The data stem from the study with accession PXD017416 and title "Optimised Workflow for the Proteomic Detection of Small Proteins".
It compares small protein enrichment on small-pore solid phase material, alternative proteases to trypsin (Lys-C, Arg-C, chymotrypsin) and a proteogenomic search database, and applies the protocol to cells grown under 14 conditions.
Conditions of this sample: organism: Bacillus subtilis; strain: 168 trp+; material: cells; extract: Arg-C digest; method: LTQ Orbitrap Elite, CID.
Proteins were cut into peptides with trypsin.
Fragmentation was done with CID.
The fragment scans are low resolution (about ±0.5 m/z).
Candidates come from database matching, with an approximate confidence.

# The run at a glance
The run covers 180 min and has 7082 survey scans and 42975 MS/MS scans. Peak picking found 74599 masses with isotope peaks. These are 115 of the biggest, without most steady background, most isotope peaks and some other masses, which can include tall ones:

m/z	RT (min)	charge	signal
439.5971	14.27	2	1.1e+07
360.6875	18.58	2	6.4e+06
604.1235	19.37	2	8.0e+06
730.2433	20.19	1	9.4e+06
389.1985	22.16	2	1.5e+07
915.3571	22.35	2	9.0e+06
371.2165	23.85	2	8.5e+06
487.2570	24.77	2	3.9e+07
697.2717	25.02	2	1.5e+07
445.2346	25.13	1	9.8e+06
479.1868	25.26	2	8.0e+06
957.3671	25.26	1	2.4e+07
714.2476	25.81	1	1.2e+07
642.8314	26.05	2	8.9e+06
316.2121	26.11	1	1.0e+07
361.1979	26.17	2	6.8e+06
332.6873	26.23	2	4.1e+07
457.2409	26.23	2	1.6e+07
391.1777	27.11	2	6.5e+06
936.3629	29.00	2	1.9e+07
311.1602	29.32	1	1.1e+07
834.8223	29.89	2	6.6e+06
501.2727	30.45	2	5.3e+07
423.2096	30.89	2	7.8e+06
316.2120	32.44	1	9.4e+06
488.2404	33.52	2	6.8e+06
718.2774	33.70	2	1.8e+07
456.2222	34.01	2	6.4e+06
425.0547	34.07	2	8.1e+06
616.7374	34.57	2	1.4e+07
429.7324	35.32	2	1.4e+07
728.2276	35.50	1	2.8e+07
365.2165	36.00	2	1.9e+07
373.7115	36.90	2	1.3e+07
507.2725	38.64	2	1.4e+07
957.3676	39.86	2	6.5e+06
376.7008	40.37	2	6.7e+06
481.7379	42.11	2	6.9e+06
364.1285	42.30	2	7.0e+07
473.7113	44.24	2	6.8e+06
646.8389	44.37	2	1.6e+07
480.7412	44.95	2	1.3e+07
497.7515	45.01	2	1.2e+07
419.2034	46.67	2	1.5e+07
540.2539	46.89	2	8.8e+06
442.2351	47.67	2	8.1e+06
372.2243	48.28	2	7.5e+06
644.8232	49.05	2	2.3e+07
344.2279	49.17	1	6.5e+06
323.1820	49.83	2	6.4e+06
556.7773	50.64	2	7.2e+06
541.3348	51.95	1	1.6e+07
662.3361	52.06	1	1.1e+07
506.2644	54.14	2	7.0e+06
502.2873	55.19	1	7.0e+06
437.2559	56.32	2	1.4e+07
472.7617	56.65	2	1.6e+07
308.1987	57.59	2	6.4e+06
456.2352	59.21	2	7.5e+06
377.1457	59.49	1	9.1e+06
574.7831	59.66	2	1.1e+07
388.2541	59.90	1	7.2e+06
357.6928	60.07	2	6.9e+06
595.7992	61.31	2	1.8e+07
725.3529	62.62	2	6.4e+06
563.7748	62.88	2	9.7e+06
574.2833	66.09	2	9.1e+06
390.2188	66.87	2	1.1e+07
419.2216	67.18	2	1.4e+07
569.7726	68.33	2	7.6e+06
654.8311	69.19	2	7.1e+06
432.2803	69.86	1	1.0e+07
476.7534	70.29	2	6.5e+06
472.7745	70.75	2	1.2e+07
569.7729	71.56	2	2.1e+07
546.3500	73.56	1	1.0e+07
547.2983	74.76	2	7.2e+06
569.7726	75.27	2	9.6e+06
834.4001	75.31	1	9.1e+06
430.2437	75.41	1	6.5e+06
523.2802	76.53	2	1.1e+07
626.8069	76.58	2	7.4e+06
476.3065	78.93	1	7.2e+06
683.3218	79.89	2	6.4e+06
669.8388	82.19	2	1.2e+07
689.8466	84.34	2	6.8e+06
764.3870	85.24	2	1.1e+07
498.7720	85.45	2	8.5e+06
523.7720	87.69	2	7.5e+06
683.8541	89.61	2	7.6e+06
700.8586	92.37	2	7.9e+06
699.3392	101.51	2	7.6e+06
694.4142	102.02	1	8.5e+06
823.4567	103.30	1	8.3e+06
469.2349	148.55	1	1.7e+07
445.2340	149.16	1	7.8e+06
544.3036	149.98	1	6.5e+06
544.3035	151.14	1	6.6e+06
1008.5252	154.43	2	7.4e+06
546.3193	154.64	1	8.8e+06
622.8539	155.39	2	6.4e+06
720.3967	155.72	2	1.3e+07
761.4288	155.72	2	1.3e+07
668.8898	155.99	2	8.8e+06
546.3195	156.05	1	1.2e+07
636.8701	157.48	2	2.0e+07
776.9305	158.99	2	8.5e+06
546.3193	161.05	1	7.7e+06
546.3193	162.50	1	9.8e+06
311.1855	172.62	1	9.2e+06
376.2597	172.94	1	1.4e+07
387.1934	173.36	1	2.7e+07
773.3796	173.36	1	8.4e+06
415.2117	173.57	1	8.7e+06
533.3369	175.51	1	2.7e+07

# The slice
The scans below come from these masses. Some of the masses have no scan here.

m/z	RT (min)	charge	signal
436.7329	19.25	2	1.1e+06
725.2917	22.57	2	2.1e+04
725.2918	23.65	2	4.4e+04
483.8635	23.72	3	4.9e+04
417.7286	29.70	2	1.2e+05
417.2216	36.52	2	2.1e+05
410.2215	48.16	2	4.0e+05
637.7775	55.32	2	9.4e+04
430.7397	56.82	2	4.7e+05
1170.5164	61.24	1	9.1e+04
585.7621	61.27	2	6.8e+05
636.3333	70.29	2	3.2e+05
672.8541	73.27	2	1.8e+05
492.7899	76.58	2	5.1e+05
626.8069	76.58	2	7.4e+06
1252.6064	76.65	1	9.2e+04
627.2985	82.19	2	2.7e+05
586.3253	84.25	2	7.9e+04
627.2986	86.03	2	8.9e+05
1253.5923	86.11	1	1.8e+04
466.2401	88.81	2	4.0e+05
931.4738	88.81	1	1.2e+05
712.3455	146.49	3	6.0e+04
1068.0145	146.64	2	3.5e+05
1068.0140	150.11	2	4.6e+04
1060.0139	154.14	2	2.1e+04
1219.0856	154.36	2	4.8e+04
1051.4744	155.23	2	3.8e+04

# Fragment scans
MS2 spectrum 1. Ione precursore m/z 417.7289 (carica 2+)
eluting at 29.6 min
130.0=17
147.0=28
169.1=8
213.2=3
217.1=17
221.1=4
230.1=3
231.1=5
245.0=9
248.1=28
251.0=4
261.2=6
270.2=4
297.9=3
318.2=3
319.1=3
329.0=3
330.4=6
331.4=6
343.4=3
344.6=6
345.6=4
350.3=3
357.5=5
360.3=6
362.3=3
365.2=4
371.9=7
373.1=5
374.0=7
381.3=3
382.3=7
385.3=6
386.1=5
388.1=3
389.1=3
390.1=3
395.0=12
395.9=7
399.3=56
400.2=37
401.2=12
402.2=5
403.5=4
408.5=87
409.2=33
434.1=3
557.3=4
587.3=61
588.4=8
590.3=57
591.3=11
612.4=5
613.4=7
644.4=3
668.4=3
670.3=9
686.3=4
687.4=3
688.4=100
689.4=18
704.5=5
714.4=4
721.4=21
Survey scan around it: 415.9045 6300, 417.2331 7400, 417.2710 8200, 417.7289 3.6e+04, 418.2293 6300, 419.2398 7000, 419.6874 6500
Ions assigned: 147.0 is y1+ +Q; 248.1 is y2+ +T; 434.1 is y4+ +SV; 590.3 is y5+ +R; 721.4 is y6+ +M; 245.0 is b2+ +IM; 401.2 is b3+ +R; 587.3 is b5+ +SV; 688.4 is b6+ +T; 130.0 is y1-NH3+; 230.1 is y2-H2O+; 231.1 is y2-NH3+; 670.3 is b6-H2O+; 217.1 is a2+; 408.5 is p-H2O++; 588.4 is b5+ 13C; 591.3 is y5+ 13C; 689.4 is b6+ 13C
Peptide: IMRSVTQ
Confidence: confident

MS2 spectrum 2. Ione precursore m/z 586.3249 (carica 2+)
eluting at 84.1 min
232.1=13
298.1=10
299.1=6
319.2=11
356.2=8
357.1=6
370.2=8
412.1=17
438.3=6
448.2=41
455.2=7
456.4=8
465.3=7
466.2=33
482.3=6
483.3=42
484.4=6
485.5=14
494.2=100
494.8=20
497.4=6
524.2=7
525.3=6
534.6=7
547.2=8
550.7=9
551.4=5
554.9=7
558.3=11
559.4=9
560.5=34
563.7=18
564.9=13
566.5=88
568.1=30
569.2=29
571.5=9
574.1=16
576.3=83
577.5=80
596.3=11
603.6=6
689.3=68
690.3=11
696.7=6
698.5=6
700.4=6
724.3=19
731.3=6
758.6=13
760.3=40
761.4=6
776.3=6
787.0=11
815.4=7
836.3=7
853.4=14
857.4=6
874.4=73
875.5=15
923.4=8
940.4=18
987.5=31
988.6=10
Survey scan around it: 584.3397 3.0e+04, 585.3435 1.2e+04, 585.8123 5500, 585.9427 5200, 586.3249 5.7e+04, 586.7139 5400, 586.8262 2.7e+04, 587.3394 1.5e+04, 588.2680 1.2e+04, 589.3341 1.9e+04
Ions assigned: 232.1 is y2+ +GR; 319.2 is y3+ +S; 448.2 is y4+ +E; 576.3 is y5+ +Q; 689.3 is y6+ +L; 760.3 is y7+ +A; 874.4 is y8+ +N; 987.5 is y9+ +I; 494.2 is y9++; 550.7 is y10++ +I; 298.1 is b3+ +AII; 412.1 is b4+ +N; 483.3 is b5+ +A; 596.3 is b6+ +L; 724.3 is b7+ +Q; 853.4 is b8+ +E; 940.4 is b9+ +S; 857.4 is y8-NH3+; 465.3 is b5-H2O+; 836.3 is b8-NH3+; 923.4 is b9-NH3+; 455.2 is a5+; 484.4 is b5+ 13C; 690.3 is y6+ 13C; 761.4 is y7+ 13C; 875.5 is y8+ 13C; 988.6 is y9+ 13C
Peptide: AIINALQESGR
Confidence: confident

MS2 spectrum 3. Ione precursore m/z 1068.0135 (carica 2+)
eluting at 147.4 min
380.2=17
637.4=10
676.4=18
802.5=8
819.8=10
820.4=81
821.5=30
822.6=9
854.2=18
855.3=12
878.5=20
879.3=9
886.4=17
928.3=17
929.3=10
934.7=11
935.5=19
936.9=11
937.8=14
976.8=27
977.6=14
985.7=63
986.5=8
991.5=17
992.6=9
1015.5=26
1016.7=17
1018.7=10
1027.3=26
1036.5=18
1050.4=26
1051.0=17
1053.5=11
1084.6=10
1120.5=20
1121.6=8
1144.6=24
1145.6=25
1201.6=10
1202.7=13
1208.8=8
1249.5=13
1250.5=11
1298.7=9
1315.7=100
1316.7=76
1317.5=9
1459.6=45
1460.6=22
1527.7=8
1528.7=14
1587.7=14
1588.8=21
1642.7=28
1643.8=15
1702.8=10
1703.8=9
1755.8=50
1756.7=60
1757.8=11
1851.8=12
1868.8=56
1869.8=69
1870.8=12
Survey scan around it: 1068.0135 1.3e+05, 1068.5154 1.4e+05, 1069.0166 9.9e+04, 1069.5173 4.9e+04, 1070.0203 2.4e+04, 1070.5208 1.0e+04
Ions assigned: 380.2 is y3+ +LTM(+15.99); 820.4 is y7+; 991.5 is y9+ +GN; 1120.5 is y10+ +E; 1249.5 is y11+ +E; 1459.6 is y13+ +PL; 1587.7 is y14+ +K; 1702.8 is y15+ +D; 936.9 is y17++ +GI; 1018.7 is y18++ +Y; 676.4 is b6+; 886.4 is b8+ +PL; 1015.5 is b9+ +E; 1144.6 is b10+ +E; 1201.6 is b11+ +G; 1315.7 is b12+ +N; 1527.7 is b14+ +PD; 1642.7 is b15+ +D; 1755.8 is b16+ +I; 878.5 is b16++; 1868.8 is b17+ +L; 985.7 is b18++ +T; 1298.7 is b12-NH3+; 821.5 is y7+ 13C; 992.6 is y9+ 13C; 1016.7 is b9+ 13C; 1121.6 is y10+ 13C; 1250.5 is y11+ 13C; 1316.7 is b12+ 13C; 1460.6 is y13+ 13C; 1643.8 is b15+ 13C; 1703.8 is y15+ 13C; 1756.7 is b16+ 13C; 1869.8 is b17+ 13C
Peptide: VYGIDKPLEEGNPDDILTM(+15.99)
Confidence: confident

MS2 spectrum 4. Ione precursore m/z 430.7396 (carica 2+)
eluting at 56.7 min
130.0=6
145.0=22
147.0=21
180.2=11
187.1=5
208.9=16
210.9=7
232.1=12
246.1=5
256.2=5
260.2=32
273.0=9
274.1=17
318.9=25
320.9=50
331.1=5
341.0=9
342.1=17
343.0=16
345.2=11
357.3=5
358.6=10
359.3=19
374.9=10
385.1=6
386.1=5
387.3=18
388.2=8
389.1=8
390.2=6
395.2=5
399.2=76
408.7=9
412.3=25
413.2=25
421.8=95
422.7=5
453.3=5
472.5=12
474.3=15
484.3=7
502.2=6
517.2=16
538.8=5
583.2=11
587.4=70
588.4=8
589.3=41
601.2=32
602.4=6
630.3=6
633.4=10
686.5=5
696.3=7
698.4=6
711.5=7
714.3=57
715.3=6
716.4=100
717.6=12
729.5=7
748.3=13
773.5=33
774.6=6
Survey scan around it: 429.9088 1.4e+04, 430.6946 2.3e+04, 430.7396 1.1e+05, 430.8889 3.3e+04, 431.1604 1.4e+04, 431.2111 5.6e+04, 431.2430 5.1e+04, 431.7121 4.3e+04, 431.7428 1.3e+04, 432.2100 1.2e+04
Ions assigned: 147.0 is y1+ +K; 260.2 is y2+ +I; 389.1 is y3+ +E; 502.2 is y4+ +I; 716.4 is y6+ +VD; 773.5 is y7+ +G; 387.3 is y7++; 145.0 is b2+ +SG; 601.2 is b6+; 714.3 is b7+ +I; 484.3 is y4-H2O+; 698.4 is y6-H2O+; 583.2 is b6-H2O+; 696.3 is b7-H2O+; 421.8 is p-H2O++; 602.4 is b6+ 13C; 715.3 is b7+ 13C; 717.6 is y6+ 13C; 774.6 is y7+ 13C
Peptide: SGVDIEIK
Confidence: confident

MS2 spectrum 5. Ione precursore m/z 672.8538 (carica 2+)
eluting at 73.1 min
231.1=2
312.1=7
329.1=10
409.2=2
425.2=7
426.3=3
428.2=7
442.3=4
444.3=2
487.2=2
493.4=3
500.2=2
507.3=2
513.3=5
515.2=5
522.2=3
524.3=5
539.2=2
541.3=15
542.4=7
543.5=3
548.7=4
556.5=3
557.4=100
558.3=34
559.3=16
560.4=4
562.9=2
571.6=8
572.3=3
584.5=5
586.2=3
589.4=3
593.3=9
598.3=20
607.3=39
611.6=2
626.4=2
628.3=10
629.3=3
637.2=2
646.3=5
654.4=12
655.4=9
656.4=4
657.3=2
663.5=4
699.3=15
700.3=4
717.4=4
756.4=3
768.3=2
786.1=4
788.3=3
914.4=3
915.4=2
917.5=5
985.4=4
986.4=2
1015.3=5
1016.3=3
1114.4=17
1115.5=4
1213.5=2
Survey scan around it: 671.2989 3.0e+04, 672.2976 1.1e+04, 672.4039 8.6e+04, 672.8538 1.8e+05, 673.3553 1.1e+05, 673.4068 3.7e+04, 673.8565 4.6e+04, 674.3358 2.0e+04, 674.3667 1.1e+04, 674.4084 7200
Ions assigned: 231.1 is y2+ +VI; 589.4 is y6+; 646.3 is y7+ +G; 717.4 is y8+ +A; 788.3 is y9+ +A; 917.5 is y10+ +E; 329.1 is b3+ +KEA; 428.2 is b4+ +V; 557.4 is b5+ +E; 628.3 is b6+ +A; 699.3 is b7+ +A; 756.4 is b8+ +G; 914.4 is b10+ +GT; 985.4 is b11+ +A; 1114.4 is b12+ +E; 1213.5 is b13+ +V; 607.3 is b13++; 572.3 is y6-NH3+; 312.1 is b3-NH3+; 539.2 is b5-H2O+; 598.3 is b13-H2O++; 558.3 is b5+ 13C; 629.3 is b6+ 13C; 700.3 is b7+ 13C; 915.4 is b10+ 13C; 986.4 is b11+ 13C; 1115.5 is b12+ 13C
Peptide: KEAVEAAGGTAEVI
Confidence: confident

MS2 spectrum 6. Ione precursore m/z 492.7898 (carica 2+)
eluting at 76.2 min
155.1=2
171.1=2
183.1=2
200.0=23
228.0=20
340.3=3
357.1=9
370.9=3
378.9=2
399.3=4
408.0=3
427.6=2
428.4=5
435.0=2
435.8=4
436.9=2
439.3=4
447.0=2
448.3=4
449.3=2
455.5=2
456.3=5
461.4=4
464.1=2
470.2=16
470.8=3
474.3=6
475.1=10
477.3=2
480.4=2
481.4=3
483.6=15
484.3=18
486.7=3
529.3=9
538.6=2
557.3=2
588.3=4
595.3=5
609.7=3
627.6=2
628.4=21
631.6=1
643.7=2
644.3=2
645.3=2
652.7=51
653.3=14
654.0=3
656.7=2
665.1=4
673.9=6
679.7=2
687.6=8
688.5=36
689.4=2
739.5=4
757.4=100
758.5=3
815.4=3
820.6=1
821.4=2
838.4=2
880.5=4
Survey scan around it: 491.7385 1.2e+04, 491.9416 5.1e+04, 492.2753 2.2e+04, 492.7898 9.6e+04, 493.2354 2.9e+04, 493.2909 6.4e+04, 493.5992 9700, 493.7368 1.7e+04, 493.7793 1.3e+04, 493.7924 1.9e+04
Ions assigned: 529.3 is y5+; 628.4 is y6+ +V; 757.4 is y7+ +E; 435.8 is y8++ +I; 228.0 is b2+ +NI; 357.1 is b3+ +E; 456.3 is b4+ +V; 557.3 is b5+ +T; 739.5 is y7-H2O+; 340.3 is b3-NH3+; 200.0 is a2+; 483.6 is p-H2O++; 758.5 is y7+ 13C
Peptide: NIEVTPALK
Confidence: confident

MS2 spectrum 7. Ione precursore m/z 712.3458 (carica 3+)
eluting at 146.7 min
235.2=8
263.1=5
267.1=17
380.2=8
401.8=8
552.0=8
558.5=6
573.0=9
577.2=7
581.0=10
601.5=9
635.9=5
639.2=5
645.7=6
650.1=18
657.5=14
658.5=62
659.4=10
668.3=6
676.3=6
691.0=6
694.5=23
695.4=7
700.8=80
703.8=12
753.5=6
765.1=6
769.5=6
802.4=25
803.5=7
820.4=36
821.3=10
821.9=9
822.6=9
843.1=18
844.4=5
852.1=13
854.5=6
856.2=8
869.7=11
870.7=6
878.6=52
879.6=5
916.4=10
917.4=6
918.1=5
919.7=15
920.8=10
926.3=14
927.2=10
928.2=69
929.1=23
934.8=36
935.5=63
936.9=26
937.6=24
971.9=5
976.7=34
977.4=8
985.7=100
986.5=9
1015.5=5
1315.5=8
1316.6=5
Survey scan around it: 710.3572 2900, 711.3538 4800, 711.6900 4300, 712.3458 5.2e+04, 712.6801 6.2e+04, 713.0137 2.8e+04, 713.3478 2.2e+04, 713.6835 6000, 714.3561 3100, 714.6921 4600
The same neutral mass as scan 3, in a different charge state. Recurring here: that scan's b6+, b9+, b12+, b16++, b18++, y3+, y7+ and y17++.
Ions assigned: 267.1 is y2+ +TM(+15.99); 380.2 is y3+ +L; 820.4 is y7+; 852.1 is y15++; 936.9 is y17++ +GI; 263.1 is b2+ +VY; 676.3 is b6+; 1015.5 is b9+ +PLE; 573.0 is b10++ +E; 601.5 is b11++ +G; 1315.5 is b12+ +N; 658.5 is b12++; 821.9 is b15++ +PDD; 878.6 is b16++ +I; 934.8 is b17++ +L; 985.7 is b18++ +T; 802.4 is y7-H2O+; 916.4 is y8-H2O+; 843.1 is y15-H2O++; 928.2 is y17-H2O++; 976.7 is b18-H2O++; 235.2 is a2+; 803.5 is y7-H2O+ 13C; 821.3 is y7+ 13C; 1316.6 is b12+ 13C
Peptide: VYGIDKPLEEGNPDDILTM(+15.99)
Confidence: confident

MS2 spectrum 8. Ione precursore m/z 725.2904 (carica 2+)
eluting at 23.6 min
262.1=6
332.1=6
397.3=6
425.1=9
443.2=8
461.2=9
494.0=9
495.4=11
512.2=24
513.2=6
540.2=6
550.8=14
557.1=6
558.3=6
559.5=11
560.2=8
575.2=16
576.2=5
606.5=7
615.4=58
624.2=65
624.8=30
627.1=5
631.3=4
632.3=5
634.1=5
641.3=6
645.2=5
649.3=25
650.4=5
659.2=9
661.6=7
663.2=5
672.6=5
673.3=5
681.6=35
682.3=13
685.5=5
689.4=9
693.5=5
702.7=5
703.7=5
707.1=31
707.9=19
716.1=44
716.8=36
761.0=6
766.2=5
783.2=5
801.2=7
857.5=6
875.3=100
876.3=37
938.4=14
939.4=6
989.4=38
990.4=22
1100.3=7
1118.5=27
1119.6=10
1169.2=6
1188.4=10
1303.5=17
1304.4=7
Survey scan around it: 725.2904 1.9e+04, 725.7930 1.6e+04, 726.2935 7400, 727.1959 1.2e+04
Ions assigned: 262.1 is y2+ +DK; 425.1 is y3+ +Y; 512.2 is y4+ +S; 649.3 is y5+ +H; 875.3 is y7+ +PE; 989.4 is y8+ +N; 495.4 is y8++; 1118.5 is y9+ +E; 624.2 is y10++ +E; 681.6 is y11++ +N(+0.98); 332.1 is b3+ +SN(+0.98)E; 461.2 is b4+ +E; 575.2 is b5+ +N; 801.2 is b7+ +PE; 938.4 is b8+ +H; 1188.4 is b10+ +SY; 1303.5 is b11+ +D; 631.3 is y5-H2O+; 632.3 is y5-NH3+; 857.5 is y7-H2O+; 550.8 is y9-H2O++; 615.4 is y10-H2O++; 443.2 is b4-H2O+; 557.1 is b5-H2O+; 783.2 is b7-H2O+; 716.1 is p-H2O++; 513.2 is y4+ 13C; 576.2 is b5+ 13C; 650.4 is y5+ 13C; 876.3 is y7+ 13C; 939.4 is b8+ 13C; 990.4 is y8+ 13C; 1119.6 is y9+ 13C; 1304.4 is b11+ 13C
Peptide: SN(+0.98)EENPEHSYDK
Confidence: confident

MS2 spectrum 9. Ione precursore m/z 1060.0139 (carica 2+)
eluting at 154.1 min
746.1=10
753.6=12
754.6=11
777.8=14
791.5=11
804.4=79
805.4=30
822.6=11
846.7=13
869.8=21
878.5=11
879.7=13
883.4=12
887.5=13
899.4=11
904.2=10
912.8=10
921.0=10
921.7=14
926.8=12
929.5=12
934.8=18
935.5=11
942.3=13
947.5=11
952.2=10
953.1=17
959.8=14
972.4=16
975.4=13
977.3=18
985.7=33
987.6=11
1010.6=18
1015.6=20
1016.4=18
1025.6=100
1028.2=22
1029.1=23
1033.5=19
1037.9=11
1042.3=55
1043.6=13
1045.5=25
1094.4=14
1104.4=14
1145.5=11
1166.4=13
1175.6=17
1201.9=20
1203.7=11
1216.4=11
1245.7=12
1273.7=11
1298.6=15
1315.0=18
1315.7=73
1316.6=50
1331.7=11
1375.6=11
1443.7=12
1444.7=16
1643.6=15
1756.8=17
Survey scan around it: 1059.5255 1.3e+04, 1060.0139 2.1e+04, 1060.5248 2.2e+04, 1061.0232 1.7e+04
Compared with scan 3, this peptide measures about 16.00 Da lighter. Recurring here: that scan's b9+, b12+ and b18++. Shifted by that mass, divided by the ion's charge: that scan's y7+ to 804.4, y9+ to 975.4, y10+ to 1104.4, y13+ to 1443.7, y18++ to 1010.6.
Ions assigned: 804.4 is y7+; 975.4 is y9+ +GN; 1104.4 is y10+ +E; 1443.7 is y13+ +PLE; 1010.6 is y18++; 1015.6 is b9+; 1315.7 is b12+ +EGN; 985.7 is b18++; 1298.6 is b12-NH3+; 805.4 is y7+ 13C; 1316.6 is b12+ 13C
Peptide: VYGIDKPLEEGNPDDILTM
Confidence: confident

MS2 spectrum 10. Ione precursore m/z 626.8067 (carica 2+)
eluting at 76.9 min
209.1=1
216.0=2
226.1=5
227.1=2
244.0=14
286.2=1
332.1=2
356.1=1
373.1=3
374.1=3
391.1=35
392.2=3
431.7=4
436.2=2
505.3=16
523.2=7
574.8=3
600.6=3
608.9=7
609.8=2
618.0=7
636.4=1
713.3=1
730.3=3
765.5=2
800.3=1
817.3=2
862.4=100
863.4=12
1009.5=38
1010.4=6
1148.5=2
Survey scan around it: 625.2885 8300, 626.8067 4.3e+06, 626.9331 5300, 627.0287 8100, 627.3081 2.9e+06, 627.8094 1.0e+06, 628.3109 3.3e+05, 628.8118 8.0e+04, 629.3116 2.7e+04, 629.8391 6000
Ions assigned: 436.2 is y4+; 523.2 is y5+ +S; 765.5 is y7+ +EI; 862.4 is y8+ +P; 431.7 is y8++; 1009.5 is y9+ +F; 244.0 is b2+ +NE; 391.1 is b3+ +F; 730.3 is b6+ +PEI; 817.3 is b7+ +S; 226.1 is b2-H2O+; 373.1 is b3-H2O+; 713.3 is b6-NH3+; 800.3 is b7-NH3+; 505.3 is y9++ or y5-H2O+; 618.0 is p-H2O++; 392.2 is b3+ 13C; 863.4 is y8+ 13C; 1010.4 is y9+ 13C
Peptide: NEFPEISTTSK
Confidence: confident

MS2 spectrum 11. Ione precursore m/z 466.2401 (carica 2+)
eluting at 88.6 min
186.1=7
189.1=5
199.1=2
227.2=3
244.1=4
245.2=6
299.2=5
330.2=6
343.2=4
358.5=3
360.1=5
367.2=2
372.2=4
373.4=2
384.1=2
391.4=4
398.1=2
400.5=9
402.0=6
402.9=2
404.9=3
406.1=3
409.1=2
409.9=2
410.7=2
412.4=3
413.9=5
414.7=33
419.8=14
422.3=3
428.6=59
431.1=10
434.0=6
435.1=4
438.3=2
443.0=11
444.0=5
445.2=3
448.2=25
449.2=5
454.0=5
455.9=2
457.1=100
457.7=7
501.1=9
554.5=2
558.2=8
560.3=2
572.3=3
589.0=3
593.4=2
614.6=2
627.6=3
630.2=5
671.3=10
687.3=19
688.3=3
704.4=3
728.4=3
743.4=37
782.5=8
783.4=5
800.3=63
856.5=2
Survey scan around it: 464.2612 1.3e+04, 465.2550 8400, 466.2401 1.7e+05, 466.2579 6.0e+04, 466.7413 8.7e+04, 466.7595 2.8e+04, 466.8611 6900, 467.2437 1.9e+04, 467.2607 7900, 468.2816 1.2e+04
Ions assigned: 245.2 is y2+ +LI; 360.1 is y3+ +D; 244.1 is b2+ +NE; 343.2 is b3+ +V; 687.3 is b6+ +QTD; 800.3 is b7+ +L; 671.3 is y6-NH3+; 457.1 is p-H2O++
Peptide: NEVQTDLI
Confidence: confident

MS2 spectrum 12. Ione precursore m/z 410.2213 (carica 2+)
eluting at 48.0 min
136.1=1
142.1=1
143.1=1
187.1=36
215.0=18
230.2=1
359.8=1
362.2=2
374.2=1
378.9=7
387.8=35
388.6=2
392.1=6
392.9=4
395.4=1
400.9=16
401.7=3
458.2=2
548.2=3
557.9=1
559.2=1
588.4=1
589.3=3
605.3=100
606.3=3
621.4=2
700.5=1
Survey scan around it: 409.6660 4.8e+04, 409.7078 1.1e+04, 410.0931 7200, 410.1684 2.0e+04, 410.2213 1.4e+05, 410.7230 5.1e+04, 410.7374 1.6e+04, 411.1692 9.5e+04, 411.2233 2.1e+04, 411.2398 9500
Ions assigned: 362.2 is y3+ +TNK; 548.2 is y4+ +W; 605.3 is y5+ +G; 215.0 is b2+ +TI; 458.2 is b4+ +GW; 559.2 is b5+ +T; 187.1 is a2+; 400.9 is p-H2O++; 606.3 is y5+ 13C
Peptide: TIGWTNK
Confidence: confident

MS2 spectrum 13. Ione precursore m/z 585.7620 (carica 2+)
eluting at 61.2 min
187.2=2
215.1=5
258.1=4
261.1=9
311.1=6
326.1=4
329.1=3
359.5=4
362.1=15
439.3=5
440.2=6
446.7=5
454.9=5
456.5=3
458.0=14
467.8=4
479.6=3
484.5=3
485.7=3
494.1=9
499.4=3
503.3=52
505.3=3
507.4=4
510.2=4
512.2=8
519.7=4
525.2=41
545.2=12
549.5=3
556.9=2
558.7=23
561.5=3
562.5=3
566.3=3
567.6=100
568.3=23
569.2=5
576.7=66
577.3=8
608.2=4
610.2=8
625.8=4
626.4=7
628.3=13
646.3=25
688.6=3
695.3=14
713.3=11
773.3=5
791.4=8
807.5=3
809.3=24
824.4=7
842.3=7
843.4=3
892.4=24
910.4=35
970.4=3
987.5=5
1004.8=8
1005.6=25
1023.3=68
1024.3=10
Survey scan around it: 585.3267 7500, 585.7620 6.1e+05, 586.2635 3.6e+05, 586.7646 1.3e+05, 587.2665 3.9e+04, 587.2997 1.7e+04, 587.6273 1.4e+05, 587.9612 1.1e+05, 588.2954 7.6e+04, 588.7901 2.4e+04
Ions assigned: 261.1 is y2+ +LE; 362.1 is y3+ +T; 525.2 is y4+ +Y; 626.4 is y5+ +T; 713.3 is y6+ +S; 842.3 is y7+ +E; 970.4 is y8+ +Q; 329.1 is b3+ +EAQ; 545.2 is b5+ +ES; 646.3 is b6+ +T; 809.3 is b7+ +Y; 910.4 is b8+ +T; 1023.3 is b9+ +L; 608.2 is y5-H2O+; 695.3 is y6-H2O+; 824.4 is y7-H2O+; 311.1 is b3-H2O+; 440.2 is b4-H2O+; 628.3 is b6-H2O+; 791.4 is b7-H2O+; 892.4 is b8-H2O+; 1005.6 is b9-H2O+; 576.7 is p-H2O++; 843.4 is y7+ 13C; 1024.3 is b9+ 13C
Peptide: EAQESTYTLE
Confidence: confident

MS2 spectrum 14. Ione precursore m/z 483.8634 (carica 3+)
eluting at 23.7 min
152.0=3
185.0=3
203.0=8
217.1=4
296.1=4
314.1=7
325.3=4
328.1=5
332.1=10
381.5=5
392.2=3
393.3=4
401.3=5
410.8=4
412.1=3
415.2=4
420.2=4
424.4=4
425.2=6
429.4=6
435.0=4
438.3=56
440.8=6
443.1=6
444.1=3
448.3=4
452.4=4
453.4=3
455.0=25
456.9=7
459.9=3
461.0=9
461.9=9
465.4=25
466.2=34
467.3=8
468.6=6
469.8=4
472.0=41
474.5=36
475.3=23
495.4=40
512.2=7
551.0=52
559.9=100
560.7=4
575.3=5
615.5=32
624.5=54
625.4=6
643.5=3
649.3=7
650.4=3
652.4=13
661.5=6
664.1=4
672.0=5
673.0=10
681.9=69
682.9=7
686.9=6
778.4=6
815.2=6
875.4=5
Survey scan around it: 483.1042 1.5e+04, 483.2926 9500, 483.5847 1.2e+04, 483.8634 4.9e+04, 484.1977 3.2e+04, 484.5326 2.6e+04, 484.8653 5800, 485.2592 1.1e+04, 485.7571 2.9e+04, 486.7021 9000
The same neutral mass as scan 8, at another charge and at about the same time. The peaks in common include scan 8's b5+, y3+, y4+, y5+, y7+, y8++, y10++ and y11++.
Ions assigned: 425.2 is y3+ +YDK; 512.2 is y4+ +S; 649.3 is y5+ +H; 778.4 is y6+ +E; 875.4 is y7+ +P; 438.3 is y7++; 495.4 is y8++ +N; 559.9 is y9++ +E; 624.5 is y10++ +E; 681.9 is y11++ +N(+0.98); 455.0 is y11+++; 203.0 is b2+ +SN(+0.98); 332.1 is b3+ +E; 575.3 is b5+ +EN; 652.4 is b11++; 185.0 is b2-H2O+; 314.1 is b3-H2O+; 443.1 is b4-H2O+; 461.0 is b4+ or b8-H2O++; 673.0 is y11-H2O++ or y11-NH3++; 650.4 is y5+ 13C
Peptide: SN(+0.98)EENPEHSYDK
Confidence: confident

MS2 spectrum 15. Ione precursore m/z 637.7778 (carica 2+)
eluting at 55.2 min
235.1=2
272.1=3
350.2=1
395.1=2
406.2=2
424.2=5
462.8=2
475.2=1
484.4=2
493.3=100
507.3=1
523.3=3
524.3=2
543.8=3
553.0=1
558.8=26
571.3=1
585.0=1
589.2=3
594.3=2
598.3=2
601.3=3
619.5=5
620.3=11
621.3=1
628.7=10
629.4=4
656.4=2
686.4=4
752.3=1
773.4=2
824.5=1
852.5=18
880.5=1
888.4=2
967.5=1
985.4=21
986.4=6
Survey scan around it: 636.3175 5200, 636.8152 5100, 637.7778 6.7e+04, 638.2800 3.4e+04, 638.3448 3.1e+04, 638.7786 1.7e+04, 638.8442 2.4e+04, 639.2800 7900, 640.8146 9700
Ions assigned: 523.3 is y5+; 686.4 is y6+ +Y; 888.4 is y8+ +N(+0.98)S; 985.4 is y9+ +P; 493.3 is y9++; 558.8 is y10++ +M; 589.2 is b6+; 752.3 is b7+ +Y; 272.1 is b3-H2O+; 628.7 is p-H2O++; 986.4 is y9+ 13C
Peptide: GTMPN(+0.98)SYGAYGR
Confidence: confident

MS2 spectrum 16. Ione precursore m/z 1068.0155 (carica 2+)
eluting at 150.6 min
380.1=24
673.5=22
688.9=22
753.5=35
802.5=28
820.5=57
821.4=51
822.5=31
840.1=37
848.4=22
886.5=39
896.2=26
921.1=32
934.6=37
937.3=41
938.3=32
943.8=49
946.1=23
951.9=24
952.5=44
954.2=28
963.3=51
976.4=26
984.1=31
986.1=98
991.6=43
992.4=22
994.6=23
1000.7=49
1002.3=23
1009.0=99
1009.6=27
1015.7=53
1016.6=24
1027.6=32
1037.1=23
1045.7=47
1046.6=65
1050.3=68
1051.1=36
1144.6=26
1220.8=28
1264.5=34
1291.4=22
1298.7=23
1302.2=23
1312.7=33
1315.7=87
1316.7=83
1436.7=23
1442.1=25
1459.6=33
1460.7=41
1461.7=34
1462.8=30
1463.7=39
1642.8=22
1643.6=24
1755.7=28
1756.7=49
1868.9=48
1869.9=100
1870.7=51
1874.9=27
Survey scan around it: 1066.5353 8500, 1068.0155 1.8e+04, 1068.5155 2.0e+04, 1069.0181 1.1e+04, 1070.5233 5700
Same neutral mass as scan 7, at another charge, but 4 min later. Recurring here: that scan's b9+, b12+, y3+, y7+ and y17++.
Ions assigned: 380.1 is y3+ +LTM(+15.99); 820.5 is y7+; 934.6 is y8+ +N; 991.6 is y9+ +G; 1459.6 is y13+; 937.3 is y17++; 886.5 is b8+; 1015.7 is b9+ +E; 1144.6 is b10+ +E; 1315.7 is b12+ +GN; 1642.8 is b15+ +PDD; 1755.7 is b16+ +I; 1868.9 is b17+ +L; 802.5 is y7-H2O+; 1009.6 is y18-H2O++; 1298.7 is b12-NH3+; 1016.6 is b9+ 13C; 1316.7 is b12+ 13C
Peptide: VYGIDKPLEEGNPDDILTM(+15.99)
Confidence: confident

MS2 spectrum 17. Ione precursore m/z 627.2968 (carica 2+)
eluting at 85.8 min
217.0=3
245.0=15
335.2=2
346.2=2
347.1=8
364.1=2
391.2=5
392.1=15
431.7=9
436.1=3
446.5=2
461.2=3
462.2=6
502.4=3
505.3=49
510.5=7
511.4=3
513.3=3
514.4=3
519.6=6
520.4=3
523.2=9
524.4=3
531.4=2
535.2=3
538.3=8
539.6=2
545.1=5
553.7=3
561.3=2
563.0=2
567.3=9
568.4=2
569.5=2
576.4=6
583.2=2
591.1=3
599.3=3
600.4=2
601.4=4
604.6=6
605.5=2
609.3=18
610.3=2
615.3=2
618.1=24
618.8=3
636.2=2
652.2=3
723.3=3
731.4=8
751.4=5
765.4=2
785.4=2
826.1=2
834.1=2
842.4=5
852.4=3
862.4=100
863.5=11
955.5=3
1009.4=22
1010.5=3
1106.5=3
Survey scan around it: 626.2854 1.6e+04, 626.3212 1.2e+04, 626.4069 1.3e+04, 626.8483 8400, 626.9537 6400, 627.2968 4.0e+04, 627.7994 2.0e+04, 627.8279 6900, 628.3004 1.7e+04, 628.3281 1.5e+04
Relative to scan 10, the neutral mass is about 0.98 Da heavier. Recurring here: scan 10's y4+, y5+, y7+, y8+, y8++ and y9+.
Ions assigned: 335.2 is y3+ +TSK; 436.1 is y4+ +T; 523.2 is y5+ +S; 636.2 is y6+ +I; 765.4 is y7+ +E; 862.4 is y8+ +P; 431.7 is y8++; 1009.4 is y9+ +F; 505.3 is y9++; 245.0 is b2+ +N(+0.98)E; 392.1 is b3+ +F; 731.4 is b6+ +PEI; 364.1 is a3+; 461.2 is a4+; 524.4 is y5+ 13C; 863.5 is y8+ 13C; 1010.5 is y9+ 13C
Peptide: N(+0.98)EFPEISTTSK
Confidence: confident

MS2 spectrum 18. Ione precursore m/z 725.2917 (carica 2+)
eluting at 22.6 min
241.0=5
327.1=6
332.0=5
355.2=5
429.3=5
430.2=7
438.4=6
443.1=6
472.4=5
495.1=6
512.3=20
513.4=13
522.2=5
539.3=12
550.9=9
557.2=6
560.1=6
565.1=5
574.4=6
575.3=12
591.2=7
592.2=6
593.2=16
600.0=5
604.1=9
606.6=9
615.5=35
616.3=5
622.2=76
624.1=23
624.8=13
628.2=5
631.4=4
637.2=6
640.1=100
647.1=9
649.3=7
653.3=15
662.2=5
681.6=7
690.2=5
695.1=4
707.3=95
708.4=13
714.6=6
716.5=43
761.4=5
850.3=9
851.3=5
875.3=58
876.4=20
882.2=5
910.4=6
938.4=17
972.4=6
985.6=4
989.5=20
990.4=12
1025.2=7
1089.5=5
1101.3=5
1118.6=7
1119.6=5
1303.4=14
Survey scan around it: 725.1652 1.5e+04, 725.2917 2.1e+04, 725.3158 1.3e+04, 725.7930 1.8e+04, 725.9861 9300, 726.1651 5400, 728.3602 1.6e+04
The same neutral mass as scan 14, at another charge. Recurring here: scan 14's b5+, y4+, y5+ and y7+.
Ions assigned: 512.3 is y4+; 649.3 is y5+ +H; 875.3 is y7+ +PE; 989.5 is y8+ +N; 1118.6 is y9+ +E; 575.3 is b5+; 938.4 is b8+ +PEH; 1303.4 is b11+ +SYD; 631.4 is y5-H2O+; 761.4 is y6-NH3+; 972.4 is y8-NH3+; 550.9 is y9-H2O++; 615.5 is y10-H2O++; 443.1 is b4-H2O+; 557.2 is b5-H2O+; 910.4 is a8+; 716.5 is p-H2O++; 876.4 is y7+ 13C; 990.4 is y8+ 13C; 1119.6 is y9+ 13C
Peptide: SN(+0.98)EENPEHSYDK
Confidence: likely
Not ruled out: SNEEN(+0.98)PEHSYDK [unlikely]

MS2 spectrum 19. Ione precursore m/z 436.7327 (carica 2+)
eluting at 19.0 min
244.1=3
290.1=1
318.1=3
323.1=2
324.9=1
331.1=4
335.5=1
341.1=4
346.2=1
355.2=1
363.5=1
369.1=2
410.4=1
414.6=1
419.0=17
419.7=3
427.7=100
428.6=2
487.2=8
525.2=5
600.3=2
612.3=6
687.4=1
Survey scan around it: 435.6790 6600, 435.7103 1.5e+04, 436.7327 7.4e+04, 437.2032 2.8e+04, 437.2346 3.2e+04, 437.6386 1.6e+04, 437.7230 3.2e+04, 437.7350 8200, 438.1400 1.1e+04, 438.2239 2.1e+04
Ions assigned: 244.1 is y2+ +PQ; 331.1 is y3+ +S; 487.2 is y4+ +R; 369.1 is b4-NH3+; 525.2 is b5-NH3+; 612.3 is b6-NH3+; 427.7 is p-H2O++
Peptide: QGSIRSPQ
Confidence: confident

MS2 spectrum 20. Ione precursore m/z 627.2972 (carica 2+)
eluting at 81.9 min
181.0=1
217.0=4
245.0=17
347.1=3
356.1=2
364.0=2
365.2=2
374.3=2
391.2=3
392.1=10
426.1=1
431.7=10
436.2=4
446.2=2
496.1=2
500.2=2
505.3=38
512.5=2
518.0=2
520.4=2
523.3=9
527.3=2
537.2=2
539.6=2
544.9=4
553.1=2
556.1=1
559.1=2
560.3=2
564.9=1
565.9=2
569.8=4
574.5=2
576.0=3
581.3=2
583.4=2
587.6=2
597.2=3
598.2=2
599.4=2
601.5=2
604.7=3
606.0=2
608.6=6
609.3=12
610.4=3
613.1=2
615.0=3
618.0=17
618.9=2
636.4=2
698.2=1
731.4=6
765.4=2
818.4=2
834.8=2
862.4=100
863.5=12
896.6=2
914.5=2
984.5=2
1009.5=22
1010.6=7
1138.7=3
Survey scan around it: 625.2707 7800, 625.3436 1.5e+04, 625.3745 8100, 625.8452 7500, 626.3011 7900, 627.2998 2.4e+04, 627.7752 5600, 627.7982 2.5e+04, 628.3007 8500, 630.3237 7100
Same precursor as scan 17, but 4 min earlier. Recurring here: that scan's b6+, y4+, y5+, y7+, y8+, y8++, y9+ and y9++.
Ions assigned: 436.2 is y4+; 523.3 is y5+ +S; 765.4 is y7+ +EI; 862.4 is y8+ +P; 431.7 is y8++; 1009.5 is y9+ +F; 505.3 is y9++; 1138.7 is y10+ +E; 569.8 is y10++; 245.0 is b2+ +N(+0.98)E; 392.1 is b3+ +F; 731.4 is b6+ +PEI; 863.5 is y8+ 13C; 1010.6 is y9+ 13C
Peptide: N(+0.98)EFPEISTTSK
Confidence: confident

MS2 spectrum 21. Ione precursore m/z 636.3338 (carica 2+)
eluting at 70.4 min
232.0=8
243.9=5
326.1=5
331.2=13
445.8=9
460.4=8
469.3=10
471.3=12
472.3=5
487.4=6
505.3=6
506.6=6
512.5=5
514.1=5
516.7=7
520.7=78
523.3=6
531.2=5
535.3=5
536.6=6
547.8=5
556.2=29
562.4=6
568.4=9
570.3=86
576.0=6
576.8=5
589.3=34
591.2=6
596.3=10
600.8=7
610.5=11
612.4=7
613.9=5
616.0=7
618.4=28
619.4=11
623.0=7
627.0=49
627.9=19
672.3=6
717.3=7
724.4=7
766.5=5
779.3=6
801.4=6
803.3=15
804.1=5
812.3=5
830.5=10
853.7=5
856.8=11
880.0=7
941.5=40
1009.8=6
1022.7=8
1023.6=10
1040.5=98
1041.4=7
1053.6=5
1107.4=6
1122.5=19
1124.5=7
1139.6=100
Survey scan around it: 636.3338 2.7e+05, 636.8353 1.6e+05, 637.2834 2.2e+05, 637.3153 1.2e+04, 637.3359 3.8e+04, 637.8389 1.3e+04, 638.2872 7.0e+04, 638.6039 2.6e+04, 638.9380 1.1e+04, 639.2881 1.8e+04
Ions assigned: 232.0 is y2+ +VN; 331.2 is y3+ +V; 460.4 is y4+ +E; 531.2 is y5+ +A; 803.3 is y8+ +SAN; 469.3 is b5+; 556.2 is b6+ +S; 812.3 is b9+ +ANA; 941.5 is b10+ +E; 1040.5 is b11+ +V; 1139.6 is b12+ +V; 610.5 is b7-NH3+; 724.4 is b8-NH3+; 1023.6 is b11-NH3+; 1122.5 is b12-NH3+; 627.0 is p-H2O++; 804.1 is y8+ 13C; 1041.4 is b11+ 13C
Peptide: LIGNASANAEVVN
Confidence: confident

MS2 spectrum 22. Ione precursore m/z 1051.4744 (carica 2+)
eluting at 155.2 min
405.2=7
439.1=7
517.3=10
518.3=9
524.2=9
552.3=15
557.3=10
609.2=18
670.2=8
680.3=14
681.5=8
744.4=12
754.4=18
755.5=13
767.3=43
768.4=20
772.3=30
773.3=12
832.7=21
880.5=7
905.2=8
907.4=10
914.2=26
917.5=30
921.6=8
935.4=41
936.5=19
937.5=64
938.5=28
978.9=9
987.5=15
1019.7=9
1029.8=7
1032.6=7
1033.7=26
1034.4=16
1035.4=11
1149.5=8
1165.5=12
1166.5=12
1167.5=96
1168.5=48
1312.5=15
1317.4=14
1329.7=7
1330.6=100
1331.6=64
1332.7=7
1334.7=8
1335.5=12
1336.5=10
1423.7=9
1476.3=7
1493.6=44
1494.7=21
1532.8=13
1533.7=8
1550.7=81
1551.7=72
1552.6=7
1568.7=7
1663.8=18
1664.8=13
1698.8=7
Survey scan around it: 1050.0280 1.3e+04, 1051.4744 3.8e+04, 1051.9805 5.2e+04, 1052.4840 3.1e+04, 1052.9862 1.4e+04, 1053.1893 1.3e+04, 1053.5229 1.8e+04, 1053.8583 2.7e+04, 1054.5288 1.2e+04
Ions assigned: 517.3 is y4+; 680.3 is y5+ +Y; 767.3 is y6+ +S; 880.5 is y7+ +L; 937.5 is y8+ +G; 1167.5 is y10+ +N(+0.98)D; 1330.6 is y11+ +Y; 1493.6 is y12+ +Y; 1550.7 is y13+ +G; 1663.8 is y14+ +L; 832.7 is y14++; 914.2 is y15++ +Y; 987.5 is y16++ +F; 439.1 is b4+; 552.3 is b5+ +L; 609.2 is b6+ +G; 772.3 is b7+ +Y; 935.4 is b8+ +Y; 1165.5 is b10+ +N(+0.98)D; 1335.5 is b12+ +GL; 1698.8 is b15+ +SYL; 1034.4 is y9-H2O+; 1149.5 is y10-H2O+; 1312.5 is y11-H2O+; 754.4 is b7-H2O+; 917.5 is b8-H2O+; 1032.6 is b9-H2O+; 1568.7 is b14-NH3+; 744.4 is a7+; 907.4 is a8+; 768.4 is y6+ 13C; 773.3 is b7+ 13C; 936.5 is b8+ 13C; 938.5 is y8+ 13C; 1035.4 is y9-H2O+ 13C; 1168.5 is y10+ 13C; 1331.6 is y11+ 13C; 1336.5 is b12+ 13C; 1494.7 is y12+ 13C; 1551.7 is y13+ 13C; 1664.8 is y14+ 13C
Peptide: AGFYLGYYN(+0.98)DGLSYLNDR
Confidence: confident

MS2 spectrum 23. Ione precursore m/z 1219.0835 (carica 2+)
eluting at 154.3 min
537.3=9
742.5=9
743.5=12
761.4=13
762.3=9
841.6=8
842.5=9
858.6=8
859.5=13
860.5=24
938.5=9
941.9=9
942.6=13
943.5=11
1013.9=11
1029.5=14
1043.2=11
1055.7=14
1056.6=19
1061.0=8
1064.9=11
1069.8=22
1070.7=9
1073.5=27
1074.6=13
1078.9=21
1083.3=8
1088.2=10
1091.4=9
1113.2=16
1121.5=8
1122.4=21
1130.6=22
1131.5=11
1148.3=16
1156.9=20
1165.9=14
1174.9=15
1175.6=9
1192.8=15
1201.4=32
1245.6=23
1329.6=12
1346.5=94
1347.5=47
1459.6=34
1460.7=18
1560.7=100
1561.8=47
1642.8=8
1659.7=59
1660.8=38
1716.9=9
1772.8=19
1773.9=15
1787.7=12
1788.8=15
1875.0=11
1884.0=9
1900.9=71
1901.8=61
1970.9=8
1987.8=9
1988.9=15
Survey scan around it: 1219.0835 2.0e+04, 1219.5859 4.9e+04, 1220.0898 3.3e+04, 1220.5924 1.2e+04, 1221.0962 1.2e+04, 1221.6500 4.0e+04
Ions assigned: 537.3 is y5+; 1029.5 is y10+; 1130.6 is y11+ +T; 1245.6 is y12+ +D; 1346.5 is y13+ +T; 1459.6 is y14+ +I; 1560.7 is y15+ +T; 1659.7 is y16+ +V; 1772.8 is y17+ +I; 1716.9 is b16+; 1787.7 is b17+ +A; 1900.9 is b18+ +I; 1329.6 is y13-NH3+; 1642.8 is y16-NH3+; 761.4 is b7-NH3+; 860.5 is b8-NH3+; 1073.5 is b10-H2O+; 1987.8 is y19+ or b19+; 1131.5 is y11+ 13C; 1347.5 is y13+ 13C; 1460.7 is y14+ 13C; 1561.8 is y15+ 13C; 1660.8 is y16+ 13C; 1773.9 is y17+ 13C; 1788.8 is b17+ 13C; 1901.8 is b18+ 13C
Peptide: STFNNTIVTITDTHGNAISWSSA
Confidence: confident

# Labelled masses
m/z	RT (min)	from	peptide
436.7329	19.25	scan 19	QGSIRSPQ
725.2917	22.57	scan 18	SN(+0.98)EENPEHSYDK (site uncertain)
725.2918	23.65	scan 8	SN(+0.98)EENPEHSYDK
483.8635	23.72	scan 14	SN(+0.98)EENPEHSYDK
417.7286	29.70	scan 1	IMRSVTQ
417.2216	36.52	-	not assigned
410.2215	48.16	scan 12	TIGWTNK
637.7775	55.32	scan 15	GTMPN(+0.98)SYGAYGR
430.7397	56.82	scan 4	SGVDIEIK
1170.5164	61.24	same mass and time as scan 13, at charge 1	EAQESTYTLE
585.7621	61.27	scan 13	EAQESTYTLE
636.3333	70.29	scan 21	LIGNASANAEVVN
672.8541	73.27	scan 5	KEAVEAAGGTAEVI
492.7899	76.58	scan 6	NIEVTPALK
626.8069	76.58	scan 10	NEFPEISTTSK
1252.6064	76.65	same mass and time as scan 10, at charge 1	NEFPEISTTSK
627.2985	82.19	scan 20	N(+0.98)EFPEISTTSK
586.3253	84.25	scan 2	AIINALQESGR
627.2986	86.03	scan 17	N(+0.98)EFPEISTTSK
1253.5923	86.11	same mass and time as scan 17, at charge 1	N(+0.98)EFPEISTTSK
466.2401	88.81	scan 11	NEVQTDLI
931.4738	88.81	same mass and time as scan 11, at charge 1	NEVQTDLI
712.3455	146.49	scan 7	VYGIDKPLEEGNPDDILTM(+15.99)
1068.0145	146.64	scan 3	VYGIDKPLEEGNPDDILTM(+15.99)
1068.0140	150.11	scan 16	VYGIDKPLEEGNPDDILTM(+15.99)
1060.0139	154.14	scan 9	VYGIDKPLEEGNPDDILTM
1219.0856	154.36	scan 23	STFNNTIVTITDTHGNAISWSSA
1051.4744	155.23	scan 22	AGFYLGYYN(+0.98)DGLSYLNDR